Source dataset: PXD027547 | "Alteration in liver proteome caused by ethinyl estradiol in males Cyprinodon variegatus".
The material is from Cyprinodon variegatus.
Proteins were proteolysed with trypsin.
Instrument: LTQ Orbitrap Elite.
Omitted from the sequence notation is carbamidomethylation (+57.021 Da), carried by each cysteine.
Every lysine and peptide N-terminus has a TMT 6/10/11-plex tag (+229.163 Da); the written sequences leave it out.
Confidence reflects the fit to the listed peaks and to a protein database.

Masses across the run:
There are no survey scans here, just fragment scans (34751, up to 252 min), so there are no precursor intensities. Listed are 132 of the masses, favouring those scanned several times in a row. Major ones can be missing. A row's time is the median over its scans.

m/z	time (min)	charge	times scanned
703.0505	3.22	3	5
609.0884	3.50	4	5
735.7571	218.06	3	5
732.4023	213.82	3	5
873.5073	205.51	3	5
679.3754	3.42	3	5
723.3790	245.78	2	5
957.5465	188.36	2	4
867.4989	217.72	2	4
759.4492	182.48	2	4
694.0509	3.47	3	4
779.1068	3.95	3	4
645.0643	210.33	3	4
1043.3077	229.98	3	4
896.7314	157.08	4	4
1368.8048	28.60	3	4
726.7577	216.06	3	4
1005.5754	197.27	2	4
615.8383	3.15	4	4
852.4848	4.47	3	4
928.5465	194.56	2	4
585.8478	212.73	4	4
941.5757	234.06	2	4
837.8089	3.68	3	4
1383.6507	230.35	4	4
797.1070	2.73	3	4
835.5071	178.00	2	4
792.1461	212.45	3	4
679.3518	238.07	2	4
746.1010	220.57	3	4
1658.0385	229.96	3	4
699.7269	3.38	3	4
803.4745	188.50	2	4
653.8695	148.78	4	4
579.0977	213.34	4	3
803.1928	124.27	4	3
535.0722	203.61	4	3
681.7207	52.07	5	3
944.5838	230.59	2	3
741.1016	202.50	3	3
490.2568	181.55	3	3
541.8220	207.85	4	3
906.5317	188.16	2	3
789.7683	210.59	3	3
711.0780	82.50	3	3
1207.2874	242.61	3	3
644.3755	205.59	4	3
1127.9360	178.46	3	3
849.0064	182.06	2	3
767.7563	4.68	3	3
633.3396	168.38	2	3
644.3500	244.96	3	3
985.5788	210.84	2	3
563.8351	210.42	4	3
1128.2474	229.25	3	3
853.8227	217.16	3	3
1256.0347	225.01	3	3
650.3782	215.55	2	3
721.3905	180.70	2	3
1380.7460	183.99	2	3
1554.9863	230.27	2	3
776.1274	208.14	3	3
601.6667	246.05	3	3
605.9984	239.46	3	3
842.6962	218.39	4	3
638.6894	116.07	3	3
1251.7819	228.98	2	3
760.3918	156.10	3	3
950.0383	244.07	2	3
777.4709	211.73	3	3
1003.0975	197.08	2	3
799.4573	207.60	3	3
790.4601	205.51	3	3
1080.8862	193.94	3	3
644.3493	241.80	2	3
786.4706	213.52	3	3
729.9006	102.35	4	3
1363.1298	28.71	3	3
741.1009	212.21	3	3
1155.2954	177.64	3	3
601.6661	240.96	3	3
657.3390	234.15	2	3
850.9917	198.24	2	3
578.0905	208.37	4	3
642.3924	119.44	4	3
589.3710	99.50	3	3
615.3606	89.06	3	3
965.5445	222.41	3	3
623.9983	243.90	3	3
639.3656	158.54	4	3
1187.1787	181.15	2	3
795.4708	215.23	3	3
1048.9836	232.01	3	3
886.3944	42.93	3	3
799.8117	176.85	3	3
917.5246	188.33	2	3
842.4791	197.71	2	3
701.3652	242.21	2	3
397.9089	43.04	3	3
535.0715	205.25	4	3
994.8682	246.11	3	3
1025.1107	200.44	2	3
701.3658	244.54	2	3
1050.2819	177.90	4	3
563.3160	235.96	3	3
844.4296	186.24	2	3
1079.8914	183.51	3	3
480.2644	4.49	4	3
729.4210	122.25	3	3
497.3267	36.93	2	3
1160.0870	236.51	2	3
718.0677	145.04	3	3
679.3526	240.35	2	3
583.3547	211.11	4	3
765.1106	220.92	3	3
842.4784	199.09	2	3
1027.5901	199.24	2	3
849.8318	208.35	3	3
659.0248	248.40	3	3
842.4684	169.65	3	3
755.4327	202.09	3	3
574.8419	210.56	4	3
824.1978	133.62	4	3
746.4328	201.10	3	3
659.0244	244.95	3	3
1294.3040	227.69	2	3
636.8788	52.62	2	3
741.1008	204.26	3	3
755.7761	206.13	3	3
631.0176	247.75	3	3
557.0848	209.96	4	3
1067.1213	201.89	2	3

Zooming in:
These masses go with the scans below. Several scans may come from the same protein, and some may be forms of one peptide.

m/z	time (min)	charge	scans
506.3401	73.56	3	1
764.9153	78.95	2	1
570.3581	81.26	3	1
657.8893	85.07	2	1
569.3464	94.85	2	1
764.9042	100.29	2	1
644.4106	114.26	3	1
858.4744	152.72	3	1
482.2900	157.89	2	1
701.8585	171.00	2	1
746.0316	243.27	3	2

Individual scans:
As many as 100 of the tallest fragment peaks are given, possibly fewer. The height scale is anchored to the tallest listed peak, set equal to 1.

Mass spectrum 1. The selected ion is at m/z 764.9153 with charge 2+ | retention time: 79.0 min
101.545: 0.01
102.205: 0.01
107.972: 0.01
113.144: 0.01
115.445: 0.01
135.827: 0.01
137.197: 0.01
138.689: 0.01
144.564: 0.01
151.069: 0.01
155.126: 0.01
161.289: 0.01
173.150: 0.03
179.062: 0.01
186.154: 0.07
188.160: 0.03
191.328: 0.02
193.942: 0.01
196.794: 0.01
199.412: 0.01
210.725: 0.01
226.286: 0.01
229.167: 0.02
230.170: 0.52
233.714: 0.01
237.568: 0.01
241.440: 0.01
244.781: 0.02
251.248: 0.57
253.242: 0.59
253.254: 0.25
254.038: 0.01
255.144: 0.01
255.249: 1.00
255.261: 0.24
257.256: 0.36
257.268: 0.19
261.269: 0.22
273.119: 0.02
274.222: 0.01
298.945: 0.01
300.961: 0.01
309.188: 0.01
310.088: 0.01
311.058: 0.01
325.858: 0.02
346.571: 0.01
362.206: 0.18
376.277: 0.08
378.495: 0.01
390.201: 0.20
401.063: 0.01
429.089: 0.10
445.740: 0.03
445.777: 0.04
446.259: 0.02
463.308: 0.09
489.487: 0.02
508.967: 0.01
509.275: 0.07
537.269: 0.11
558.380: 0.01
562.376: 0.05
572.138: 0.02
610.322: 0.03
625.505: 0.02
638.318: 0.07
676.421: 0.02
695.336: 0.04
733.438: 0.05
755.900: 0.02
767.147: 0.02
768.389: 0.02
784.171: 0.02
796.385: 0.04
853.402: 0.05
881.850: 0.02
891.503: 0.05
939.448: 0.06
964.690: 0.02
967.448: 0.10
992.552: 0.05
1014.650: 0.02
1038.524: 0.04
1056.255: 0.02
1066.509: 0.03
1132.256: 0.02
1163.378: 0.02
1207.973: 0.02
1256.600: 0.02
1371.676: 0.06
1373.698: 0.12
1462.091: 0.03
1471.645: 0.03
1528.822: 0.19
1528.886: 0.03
Annotation: 376.277 = y1 +K; 463.308 = y2 +S; 562.376 = y3 +V; 676.421 = y4 +N; 733.438 = y5 +G; 891.503 = y7 +GT; 446.259 = y7(2+); 992.552 = y8 +T; 390.201 = b1 +C; 537.269 = b2 +F; 638.318 = b3 +T; 695.336 = b4 +G; 796.385 = b5 +T; 853.402 = b6 +G; 967.448 = b7 +N; 1066.509 = b8 +V; 362.206 = a1; 509.275 = a2; 610.322 = a3; 768.389 = a5; 1038.524 = a8; 755.900 = precursor-H2O(2+); 1528.822 = precursor; 230.170 = cleaved tag
Possible identities:
1) CFTGTGNVSK, probability 0.99
Source protein: Alpha-aminoadipic semialdehyde synthase, mitochondrial (A0A3Q2FFP1)

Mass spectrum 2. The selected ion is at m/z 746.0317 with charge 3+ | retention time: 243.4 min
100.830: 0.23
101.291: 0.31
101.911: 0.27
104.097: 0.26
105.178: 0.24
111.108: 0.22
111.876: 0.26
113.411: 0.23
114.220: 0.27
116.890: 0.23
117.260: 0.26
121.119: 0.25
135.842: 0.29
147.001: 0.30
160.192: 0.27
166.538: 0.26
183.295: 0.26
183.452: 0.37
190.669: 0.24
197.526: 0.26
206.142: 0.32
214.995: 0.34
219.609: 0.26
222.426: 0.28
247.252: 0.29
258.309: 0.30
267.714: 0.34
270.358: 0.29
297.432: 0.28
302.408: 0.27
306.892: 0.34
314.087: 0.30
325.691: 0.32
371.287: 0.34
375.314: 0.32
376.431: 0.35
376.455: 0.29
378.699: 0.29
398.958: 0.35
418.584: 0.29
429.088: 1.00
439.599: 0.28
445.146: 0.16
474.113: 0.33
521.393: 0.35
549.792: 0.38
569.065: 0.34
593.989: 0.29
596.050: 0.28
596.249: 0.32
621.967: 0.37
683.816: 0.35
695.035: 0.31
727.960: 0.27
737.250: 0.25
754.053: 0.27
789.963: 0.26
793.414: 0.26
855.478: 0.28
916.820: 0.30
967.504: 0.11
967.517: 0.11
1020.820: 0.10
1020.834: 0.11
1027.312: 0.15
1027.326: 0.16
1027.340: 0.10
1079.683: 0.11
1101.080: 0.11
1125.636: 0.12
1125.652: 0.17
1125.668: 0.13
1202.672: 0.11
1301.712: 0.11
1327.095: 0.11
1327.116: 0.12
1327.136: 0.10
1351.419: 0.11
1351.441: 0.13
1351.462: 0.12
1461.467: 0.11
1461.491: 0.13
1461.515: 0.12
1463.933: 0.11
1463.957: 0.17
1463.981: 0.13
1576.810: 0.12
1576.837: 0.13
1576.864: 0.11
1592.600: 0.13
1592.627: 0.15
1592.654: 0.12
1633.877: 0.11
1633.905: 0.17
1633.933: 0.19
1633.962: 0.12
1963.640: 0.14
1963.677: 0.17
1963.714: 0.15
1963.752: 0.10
Annotation: none
Possible identities: unidentified

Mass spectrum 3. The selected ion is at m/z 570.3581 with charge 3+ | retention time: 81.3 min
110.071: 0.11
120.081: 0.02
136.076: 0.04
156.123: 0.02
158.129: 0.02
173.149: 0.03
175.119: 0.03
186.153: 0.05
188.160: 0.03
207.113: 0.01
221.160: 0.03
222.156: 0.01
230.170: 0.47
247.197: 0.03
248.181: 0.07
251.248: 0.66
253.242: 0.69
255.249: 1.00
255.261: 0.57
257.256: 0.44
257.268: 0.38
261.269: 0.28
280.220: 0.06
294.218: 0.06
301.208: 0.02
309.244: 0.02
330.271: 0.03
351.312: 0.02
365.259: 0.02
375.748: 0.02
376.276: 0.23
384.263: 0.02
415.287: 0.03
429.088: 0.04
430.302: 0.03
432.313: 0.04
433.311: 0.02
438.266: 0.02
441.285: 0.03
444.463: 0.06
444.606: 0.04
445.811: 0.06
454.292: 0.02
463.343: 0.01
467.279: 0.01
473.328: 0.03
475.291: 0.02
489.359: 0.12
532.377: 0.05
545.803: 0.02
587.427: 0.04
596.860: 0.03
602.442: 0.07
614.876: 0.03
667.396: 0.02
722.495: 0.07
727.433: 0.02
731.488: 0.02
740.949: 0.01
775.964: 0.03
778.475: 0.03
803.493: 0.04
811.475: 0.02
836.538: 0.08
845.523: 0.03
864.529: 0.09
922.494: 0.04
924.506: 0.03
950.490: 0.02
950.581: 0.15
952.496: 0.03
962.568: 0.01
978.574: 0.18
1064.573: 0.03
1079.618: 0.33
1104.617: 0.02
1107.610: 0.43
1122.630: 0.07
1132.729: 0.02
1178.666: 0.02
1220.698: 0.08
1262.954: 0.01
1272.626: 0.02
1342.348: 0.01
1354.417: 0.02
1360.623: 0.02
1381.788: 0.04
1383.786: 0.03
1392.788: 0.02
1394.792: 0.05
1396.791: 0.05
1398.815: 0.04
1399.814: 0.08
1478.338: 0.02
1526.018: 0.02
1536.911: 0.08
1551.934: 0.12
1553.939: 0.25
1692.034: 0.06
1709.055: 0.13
Annotation: 376.276 = y1 +K; 489.359 = y2 +L; 602.442 = y3 +L; 731.488 = y4 +E; 845.523 = y5 +N; 1122.630 = y7 +YN; 587.427 = b1 +K; 294.218 = b1(2+); 375.748 = b2(2+) +Y; 864.529 = b3 +N; 978.574 = b4 +N; 1107.610 = b5 +E; 1220.698 = b6 +L; 667.396 = b7(2+) +L; 1104.617 = y7-H2O; 545.803 = b5-NH3(2+); 722.495 = a2; 836.538 = a3; 950.581 = a4; 1079.618 = a5; 1709.055 = precursor; 136.076 = immonium Y; 230.170 = cleaved tag
Possible identities:
1) KYNNELLK, probability 0.99
Source protein: Mitochondrial fission 1 protein (A0A3Q2DXW5)

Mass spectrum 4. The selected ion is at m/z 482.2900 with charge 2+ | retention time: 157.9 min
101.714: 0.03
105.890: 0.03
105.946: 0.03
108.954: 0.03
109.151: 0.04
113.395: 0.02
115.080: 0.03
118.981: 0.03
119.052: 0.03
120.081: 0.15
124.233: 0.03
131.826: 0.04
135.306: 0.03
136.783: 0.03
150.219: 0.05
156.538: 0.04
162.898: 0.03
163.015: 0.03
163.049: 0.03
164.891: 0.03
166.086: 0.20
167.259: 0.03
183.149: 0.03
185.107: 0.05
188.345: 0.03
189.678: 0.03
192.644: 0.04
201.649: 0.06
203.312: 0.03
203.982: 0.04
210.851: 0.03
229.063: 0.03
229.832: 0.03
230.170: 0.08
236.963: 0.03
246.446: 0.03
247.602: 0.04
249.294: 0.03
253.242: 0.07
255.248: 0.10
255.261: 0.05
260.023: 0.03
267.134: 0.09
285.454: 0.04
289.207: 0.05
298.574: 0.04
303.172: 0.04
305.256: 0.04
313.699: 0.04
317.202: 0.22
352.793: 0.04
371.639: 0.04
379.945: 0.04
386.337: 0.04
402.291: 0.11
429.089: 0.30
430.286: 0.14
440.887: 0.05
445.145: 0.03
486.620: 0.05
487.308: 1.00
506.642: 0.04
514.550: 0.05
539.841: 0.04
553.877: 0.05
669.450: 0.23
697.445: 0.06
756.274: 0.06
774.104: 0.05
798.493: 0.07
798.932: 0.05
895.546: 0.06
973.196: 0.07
Annotation: 166.086 = y1 +F; 267.134 = y2 +T; 317.202 = b1 +S; 430.286 = b2 +I; 487.308 = b3 +G; 697.445 = b5 +PI; 798.493 = b6 +T; 289.207 = a1; 402.291 = a2; 669.450 = a5; 120.081 = immonium F; 230.170 = cleaved tag
Possible identities:
1) SIGPITF, probability 0.85
Source protein: Alpha-aminoadipic semialdehyde synthase, mitochondrial (A0A3Q2FFP1)

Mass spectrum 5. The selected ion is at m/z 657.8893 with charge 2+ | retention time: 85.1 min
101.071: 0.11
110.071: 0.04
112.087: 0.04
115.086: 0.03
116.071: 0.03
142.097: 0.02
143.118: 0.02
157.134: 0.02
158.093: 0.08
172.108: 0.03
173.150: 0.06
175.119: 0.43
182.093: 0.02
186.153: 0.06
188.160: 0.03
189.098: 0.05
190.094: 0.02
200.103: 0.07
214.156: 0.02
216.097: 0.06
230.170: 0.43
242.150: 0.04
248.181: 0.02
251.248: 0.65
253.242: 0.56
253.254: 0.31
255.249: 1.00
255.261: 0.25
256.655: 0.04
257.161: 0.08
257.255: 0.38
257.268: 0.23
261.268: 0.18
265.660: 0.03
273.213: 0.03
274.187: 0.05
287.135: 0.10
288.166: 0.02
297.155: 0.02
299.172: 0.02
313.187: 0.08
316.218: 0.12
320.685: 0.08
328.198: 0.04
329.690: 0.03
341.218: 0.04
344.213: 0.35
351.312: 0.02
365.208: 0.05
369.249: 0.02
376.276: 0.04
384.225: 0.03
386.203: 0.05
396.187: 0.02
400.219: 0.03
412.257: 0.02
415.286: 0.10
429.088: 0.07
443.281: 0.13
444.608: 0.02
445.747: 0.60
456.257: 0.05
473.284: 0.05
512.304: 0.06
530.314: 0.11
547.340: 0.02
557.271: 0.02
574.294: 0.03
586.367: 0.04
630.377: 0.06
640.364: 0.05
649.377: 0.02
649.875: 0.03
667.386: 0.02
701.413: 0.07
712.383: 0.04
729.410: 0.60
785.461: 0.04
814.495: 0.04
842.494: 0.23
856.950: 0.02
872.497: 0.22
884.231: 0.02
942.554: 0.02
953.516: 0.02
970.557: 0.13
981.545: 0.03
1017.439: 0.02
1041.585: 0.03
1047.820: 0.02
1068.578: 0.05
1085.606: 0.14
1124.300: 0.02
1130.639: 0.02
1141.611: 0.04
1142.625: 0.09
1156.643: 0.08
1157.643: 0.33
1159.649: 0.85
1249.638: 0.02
Annotation: 175.119 = y1 +R; 274.187 = y2 +V; 473.284 = y4 +QA; 586.367 = y5 +I; 785.461 = y7 +QA; 872.497 = y8 +S; 344.213 = b1 +N; 443.281 = b2 +V; 530.314 = b3 +S; 729.410 = b5 +QA; 842.494 = b6 +I; 970.557 = b7 +Q; 1041.585 = b8 +A; 158.093 = y1-NH3; 257.161 = y2-NH3; 328.198 = y3-NH3; 456.257 = y4-NH3; 512.304 = b3-H2O; 640.364 = b4-H2O; 712.383 = b5-NH3; 316.218 = a1; 415.286 = a2; 701.413 = a5; 814.495 = a6; 942.554 = a7; 649.377 = precursor-NH3(2+); 287.135 = int SQA; 299.172 = int QAV; 313.187 = int QAI; 384.225 = int AIQA; 386.203 = int VSQA; 400.219 = int SQAI; 412.257 = int IQAV; 101.071 = immonium Q; 112.087 = immonium R-NH3; 230.170 = cleaved tag
Possible identities:
1) NVSQAIQAVR, probability 0.99
Source protein: Alpha-aminoadipic semialdehyde synthase, mitochondrial (A0A3Q2FFP1)

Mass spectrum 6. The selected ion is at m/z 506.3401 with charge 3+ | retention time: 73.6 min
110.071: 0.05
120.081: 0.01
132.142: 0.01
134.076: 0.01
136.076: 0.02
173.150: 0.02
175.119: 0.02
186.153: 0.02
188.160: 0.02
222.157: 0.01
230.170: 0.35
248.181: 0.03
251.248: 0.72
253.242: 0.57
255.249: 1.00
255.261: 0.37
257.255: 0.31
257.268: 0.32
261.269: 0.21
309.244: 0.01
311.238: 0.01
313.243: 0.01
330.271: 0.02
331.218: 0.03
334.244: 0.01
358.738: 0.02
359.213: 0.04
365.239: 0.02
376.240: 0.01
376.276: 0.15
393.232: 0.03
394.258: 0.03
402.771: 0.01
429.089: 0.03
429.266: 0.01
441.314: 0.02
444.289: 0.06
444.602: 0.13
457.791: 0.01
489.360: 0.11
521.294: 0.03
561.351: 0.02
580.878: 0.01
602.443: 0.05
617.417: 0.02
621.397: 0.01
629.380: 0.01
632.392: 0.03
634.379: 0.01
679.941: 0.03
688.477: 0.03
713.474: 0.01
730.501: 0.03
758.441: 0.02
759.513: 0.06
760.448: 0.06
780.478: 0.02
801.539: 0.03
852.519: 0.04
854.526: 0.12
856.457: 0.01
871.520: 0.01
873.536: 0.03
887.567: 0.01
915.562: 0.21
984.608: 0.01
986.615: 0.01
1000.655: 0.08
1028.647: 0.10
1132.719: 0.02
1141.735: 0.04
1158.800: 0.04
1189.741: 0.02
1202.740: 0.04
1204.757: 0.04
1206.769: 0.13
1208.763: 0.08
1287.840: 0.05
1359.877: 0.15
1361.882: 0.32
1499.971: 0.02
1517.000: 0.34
Annotation: 376.276 = y1 +K; 489.360 = y2 +L; 602.443 = y3 +I; 730.501 = y4 +Q; 801.539 = y5 +A; 1158.800 = y6 +K; 359.213 = b1 +E; 358.738 = b2(2+) +K; 394.258 = b3(2+) +A; 915.562 = b4 +Q; 1028.647 = b5 +I; 1141.735 = b6 +L; 713.474 = y4-NH3; 331.218 = a1; 688.477 = a2; 759.513 = a3; 887.567 = a4; 1000.655 = a5; 1517.000 = precursor; 230.170 = cleaved tag
Possible identities:
1) EKAQILK, probability 0.90
Source protein: Alpha-aminoadipic semialdehyde synthase, mitochondrial (A0A3Q2FFP1)

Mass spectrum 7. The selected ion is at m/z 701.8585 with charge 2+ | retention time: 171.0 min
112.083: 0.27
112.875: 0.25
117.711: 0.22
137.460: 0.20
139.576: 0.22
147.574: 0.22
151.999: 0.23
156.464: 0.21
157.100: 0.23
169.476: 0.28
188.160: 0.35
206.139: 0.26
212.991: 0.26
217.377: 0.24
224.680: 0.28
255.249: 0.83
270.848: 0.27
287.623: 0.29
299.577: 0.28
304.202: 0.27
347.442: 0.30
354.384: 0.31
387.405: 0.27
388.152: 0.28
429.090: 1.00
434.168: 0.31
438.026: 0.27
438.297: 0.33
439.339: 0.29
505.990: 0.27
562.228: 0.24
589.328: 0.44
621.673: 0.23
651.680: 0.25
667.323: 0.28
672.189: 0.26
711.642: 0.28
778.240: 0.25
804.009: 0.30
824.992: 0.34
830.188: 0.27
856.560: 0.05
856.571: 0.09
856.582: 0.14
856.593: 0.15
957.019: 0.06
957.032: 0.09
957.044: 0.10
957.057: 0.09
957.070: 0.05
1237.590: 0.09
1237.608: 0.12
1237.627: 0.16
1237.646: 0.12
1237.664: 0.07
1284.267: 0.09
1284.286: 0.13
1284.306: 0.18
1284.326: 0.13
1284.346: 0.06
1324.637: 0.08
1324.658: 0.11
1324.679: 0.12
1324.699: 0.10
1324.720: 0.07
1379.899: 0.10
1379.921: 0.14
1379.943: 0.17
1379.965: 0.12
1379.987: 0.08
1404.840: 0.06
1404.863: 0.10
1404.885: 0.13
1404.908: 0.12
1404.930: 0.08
Annotation: none
Possible identities: unidentified

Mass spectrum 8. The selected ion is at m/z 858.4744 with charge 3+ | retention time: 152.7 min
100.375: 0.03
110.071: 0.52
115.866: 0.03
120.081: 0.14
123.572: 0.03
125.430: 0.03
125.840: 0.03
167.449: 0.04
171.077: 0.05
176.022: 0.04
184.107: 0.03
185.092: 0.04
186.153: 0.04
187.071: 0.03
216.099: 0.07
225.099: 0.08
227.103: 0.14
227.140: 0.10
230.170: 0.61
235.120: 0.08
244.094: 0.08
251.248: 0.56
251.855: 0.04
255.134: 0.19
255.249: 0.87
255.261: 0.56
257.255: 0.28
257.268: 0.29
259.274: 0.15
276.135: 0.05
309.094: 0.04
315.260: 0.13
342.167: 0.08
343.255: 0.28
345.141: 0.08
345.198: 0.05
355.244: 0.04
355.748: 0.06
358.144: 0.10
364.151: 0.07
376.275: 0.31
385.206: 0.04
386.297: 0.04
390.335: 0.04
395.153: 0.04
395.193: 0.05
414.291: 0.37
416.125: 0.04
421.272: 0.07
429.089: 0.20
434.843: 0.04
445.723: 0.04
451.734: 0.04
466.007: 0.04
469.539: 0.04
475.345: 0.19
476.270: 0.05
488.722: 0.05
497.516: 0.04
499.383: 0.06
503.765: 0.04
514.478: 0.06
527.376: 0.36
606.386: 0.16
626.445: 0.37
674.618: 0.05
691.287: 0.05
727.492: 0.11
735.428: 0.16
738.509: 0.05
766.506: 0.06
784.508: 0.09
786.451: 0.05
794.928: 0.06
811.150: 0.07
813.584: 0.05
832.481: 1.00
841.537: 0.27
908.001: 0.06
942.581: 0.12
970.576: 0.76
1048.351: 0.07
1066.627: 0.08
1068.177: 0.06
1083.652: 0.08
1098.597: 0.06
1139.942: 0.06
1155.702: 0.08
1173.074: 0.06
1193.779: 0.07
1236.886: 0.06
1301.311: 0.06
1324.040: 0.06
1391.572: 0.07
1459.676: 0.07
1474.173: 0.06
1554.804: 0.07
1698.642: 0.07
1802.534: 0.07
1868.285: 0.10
Annotation: 376.275 = y1 +K; 475.345 = y2 +V; 606.386 = y3 +M; 735.428 = y4 +E; 832.481 = y5 +P; 343.255 = b1 +L; 414.291 = b2 +A; 527.376 = b3 +L; 626.445 = b4 +V; 727.492 = b5 +T; 784.508 = b6 +G; 841.537 = b7 +G; 970.576 = b8 +E; 1083.652 = b9 +I; 476.270 = y6-H2O(2+); 766.506 = b6-H2O; 315.260 = a1; 386.297 = a2; 499.383 = a3; 942.581 = a8; 187.071 = int GE; 216.099 = int TGG; 227.103 = int PE; 235.120 = int HP; 244.094 = int GGE; 345.141 = int TGGE; 358.144 = int PEM; 364.151 = int TFD; 110.071 = immonium H; 120.081 = immonium F; 230.170 = cleaved tag
Possible identities:
1) LALVTGGEIASTFDHPEMVK, probability 0.99
Source protein: T-complex protein 1 subunit beta (A0A3Q2G3T1)

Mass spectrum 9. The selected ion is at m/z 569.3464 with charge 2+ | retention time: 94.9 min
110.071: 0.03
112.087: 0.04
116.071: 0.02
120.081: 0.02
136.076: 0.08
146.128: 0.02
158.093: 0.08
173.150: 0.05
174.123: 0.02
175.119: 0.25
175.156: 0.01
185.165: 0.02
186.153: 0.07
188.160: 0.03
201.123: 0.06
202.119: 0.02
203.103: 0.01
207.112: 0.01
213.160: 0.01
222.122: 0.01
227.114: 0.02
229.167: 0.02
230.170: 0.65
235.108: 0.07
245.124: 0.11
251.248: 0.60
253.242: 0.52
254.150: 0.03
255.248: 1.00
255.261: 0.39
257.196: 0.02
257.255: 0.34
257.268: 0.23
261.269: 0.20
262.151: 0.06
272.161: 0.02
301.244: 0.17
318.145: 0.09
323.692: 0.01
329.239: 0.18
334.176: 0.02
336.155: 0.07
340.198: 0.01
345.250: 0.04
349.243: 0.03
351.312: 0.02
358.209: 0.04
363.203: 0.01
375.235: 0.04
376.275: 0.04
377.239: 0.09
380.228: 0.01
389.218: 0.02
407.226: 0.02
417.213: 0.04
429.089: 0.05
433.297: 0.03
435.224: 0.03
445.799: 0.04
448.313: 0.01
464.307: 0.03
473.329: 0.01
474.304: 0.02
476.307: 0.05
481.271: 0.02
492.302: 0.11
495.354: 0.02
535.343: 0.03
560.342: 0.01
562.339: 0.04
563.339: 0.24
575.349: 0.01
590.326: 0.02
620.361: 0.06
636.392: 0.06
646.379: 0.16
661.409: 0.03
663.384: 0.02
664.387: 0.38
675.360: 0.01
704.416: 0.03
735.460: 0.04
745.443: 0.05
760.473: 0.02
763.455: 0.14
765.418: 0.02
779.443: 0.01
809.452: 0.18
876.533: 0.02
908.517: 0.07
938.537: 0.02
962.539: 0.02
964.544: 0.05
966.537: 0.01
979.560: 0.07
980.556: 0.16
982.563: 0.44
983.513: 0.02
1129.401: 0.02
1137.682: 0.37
Annotation: 175.119 = y1 +R; 262.151 = y2 +S; 375.235 = y3 +L; 474.304 = y4 +V; 575.349 = y5 +T; 809.452 = y7 +YA; 329.239 = b1 +V; 492.302 = b2 +Y; 563.339 = b3 +A; 664.387 = b4 +T; 763.455 = b5 +V; 876.533 = b6 +L; 158.093 = y1-NH3; 245.124 = y2-NH3; 358.209 = y3-NH3; 745.443 = b5-H2O; 301.244 = a1; 464.307 = a2; 535.343 = a3; 636.392 = a4; 735.460 = a5; 560.342 = precursor-H2O(2+); 1137.682 = precursor; 254.150 = int ATV-H2O; 272.161 = int ATV; 318.145 = int YAT-H2O; 336.155 = int YAT; 435.224 = int YATV; 112.087 = immonium R-NH3; 136.076 = immonium Y; 230.170 = cleaved tag
Possible identities:
1) VYATVLSR, probability 0.99
Source protein: Alpha-aminoadipic semialdehyde synthase, mitochondrial (A0A3Q2FFP1)

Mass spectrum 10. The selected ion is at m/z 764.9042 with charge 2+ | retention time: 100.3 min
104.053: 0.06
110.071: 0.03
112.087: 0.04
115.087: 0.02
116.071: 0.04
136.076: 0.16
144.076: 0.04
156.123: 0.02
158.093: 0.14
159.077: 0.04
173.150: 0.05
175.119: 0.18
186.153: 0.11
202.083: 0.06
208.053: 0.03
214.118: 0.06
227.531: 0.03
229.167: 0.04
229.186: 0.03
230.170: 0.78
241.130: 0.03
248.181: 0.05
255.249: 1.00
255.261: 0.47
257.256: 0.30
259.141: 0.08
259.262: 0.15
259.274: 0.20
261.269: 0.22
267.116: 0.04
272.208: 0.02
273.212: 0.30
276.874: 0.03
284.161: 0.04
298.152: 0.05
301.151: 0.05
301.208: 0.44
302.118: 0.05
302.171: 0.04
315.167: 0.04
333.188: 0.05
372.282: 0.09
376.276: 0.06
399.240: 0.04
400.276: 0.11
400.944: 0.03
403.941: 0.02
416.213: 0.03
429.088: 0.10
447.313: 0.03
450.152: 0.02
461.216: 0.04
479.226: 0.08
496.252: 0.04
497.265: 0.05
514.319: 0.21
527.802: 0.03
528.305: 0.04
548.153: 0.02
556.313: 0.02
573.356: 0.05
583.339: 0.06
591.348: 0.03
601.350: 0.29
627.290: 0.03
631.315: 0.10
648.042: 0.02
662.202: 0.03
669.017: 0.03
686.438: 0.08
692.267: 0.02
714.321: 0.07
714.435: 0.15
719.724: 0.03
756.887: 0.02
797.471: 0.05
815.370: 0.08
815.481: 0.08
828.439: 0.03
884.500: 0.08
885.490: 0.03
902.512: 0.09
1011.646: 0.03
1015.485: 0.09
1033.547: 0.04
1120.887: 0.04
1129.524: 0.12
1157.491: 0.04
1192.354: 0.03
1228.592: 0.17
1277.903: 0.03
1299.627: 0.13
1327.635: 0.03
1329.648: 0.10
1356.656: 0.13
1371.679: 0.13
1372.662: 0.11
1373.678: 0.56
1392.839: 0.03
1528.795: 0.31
Annotation: 175.119 = y1 +R; 333.188 = y3 +GT; 496.252 = y4 +Y; 627.290 = y5 +M; 714.321 = y6 +S; 815.370 = y7 +T; 1015.485 = y9 +SL; 1129.524 = y10 +N; 1228.592 = y11 +V; 301.208 = b1 +A; 400.276 = b2 +V; 514.319 = b3 +N; 601.350 = b4 +S; 714.435 = b5 +L; 815.481 = b6 +T; 902.512 = b7 +S; 1033.547 = b8 +M; 158.093 = y1-NH3; 259.141 = y2-NH3; 479.226 = y4-NH3; 583.339 = b4-H2O; 797.471 = b6-H2O; 884.500 = b7-H2O; 885.490 = b7-NH3; 273.212 = a1; 372.282 = a2; 573.356 = a4; 686.438 = a5; 1528.795 = precursor; 284.161 = int SLT-H2O; 301.151 = int VNS; 302.171 = int SLT; 315.167 = int NSL; 416.213 = int NSLT; 104.053 = immonium M; 112.087 = immonium R-NH3; 136.076 = immonium Y; 230.170 = cleaved tag
Possible identities:
1) AVNSLTSMYGTR, probability 0.99
Source protein: Carboxypeptidase A1 (A0A3Q2CNH8)

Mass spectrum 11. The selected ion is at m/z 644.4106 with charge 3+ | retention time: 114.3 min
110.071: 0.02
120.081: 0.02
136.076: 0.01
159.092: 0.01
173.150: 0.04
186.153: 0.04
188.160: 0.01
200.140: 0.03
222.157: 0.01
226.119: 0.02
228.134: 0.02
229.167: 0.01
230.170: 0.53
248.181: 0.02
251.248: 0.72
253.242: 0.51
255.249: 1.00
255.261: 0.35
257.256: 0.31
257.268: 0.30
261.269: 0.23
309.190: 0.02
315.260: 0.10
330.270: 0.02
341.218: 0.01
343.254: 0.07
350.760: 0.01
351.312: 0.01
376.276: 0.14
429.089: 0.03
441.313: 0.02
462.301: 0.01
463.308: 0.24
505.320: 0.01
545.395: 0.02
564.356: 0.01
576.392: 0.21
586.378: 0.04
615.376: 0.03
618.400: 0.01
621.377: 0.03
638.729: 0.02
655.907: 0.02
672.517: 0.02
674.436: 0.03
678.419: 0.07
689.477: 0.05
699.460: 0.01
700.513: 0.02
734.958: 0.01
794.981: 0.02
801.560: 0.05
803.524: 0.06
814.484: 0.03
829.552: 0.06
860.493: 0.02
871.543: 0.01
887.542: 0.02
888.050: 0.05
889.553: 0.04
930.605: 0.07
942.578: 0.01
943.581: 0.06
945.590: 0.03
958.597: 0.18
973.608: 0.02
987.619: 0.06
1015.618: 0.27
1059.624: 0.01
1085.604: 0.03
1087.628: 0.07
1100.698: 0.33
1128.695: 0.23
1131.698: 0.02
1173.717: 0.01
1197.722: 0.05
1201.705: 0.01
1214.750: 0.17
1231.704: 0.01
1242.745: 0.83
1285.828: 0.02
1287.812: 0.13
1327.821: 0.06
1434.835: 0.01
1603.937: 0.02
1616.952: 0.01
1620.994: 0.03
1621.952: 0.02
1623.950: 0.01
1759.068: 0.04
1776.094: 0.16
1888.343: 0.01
Annotation: 376.276 = y1 +K; 463.308 = y2 +S; 576.392 = y3 +I; 689.477 = y4 +I; 803.524 = y5 +N; 1231.704 = y9; 794.981 = y10(2+) +K; 343.254 = b1 +L; 700.513 = b2 +K; 350.760 = b2(2+); 829.552 = b3 +E; 958.597 = b4 +E; 1015.618 = b5 +G; 1128.695 = b6 +L; 1242.745 = b7 +N; 678.419 = b8(2+) +I; 734.958 = b9(2+) +I; 315.260 = a1; 672.517 = a2; 801.560 = a3; 930.605 = a4; 987.619 = a5; 1214.750 = a7; 638.729 = precursor-NH3(3+); 341.218 = int LNI; 230.170 = cleaved tag
Possible identities:
1) LKEEGLNIISK, probability 0.99
Source protein: Alpha-aminoadipic semialdehyde synthase, mitochondrial (A0A3Q2FFP1)

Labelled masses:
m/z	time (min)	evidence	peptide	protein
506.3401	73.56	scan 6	EKAQILK	Alpha-aminoadipic semialdehyde synthase, mitochondrial (A0A3Q2FFP1)
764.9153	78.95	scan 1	CFTGTGNVSK	Alpha-aminoadipic semialdehyde synthase, mitochondrial (A0A3Q2FFP1)
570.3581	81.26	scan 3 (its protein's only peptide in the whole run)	KYNNELLK	Mitochondrial fission 1 protein (A0A3Q2DXW5) (rests on one peptide)
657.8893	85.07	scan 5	NVSQAIQAVR	Alpha-aminoadipic semialdehyde synthase, mitochondrial (A0A3Q2FFP1)
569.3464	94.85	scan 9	VYATVLSR	Alpha-aminoadipic semialdehyde synthase, mitochondrial (A0A3Q2FFP1)
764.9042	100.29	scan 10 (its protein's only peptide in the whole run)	AVNSLTSMYGTR	Carboxypeptidase A1 (A0A3Q2CNH8) (rests on one peptide)
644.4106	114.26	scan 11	LKEEGLNIISK	Alpha-aminoadipic semialdehyde synthase, mitochondrial (A0A3Q2FFP1)
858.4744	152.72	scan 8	LALVTGGEIASTFDHPEMVK	T-complex protein 1 subunit beta (A0A3Q2G3T1)
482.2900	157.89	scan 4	SIGPITF	Alpha-aminoadipic semialdehyde synthase, mitochondrial (A0A3Q2FFP1)
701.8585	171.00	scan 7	unlabelled	-
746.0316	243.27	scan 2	unlabelled	-

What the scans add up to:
- Scans 1, 4, 5, 6, 9 and 11: 6 peptides of Alpha-aminoadipic semialdehyde synthase, mitochondrial (A0A3Q2FFP1). These scans cover residues 140-149, 163-179, 210-217, 420-426 and 862-872 of its 877 residues.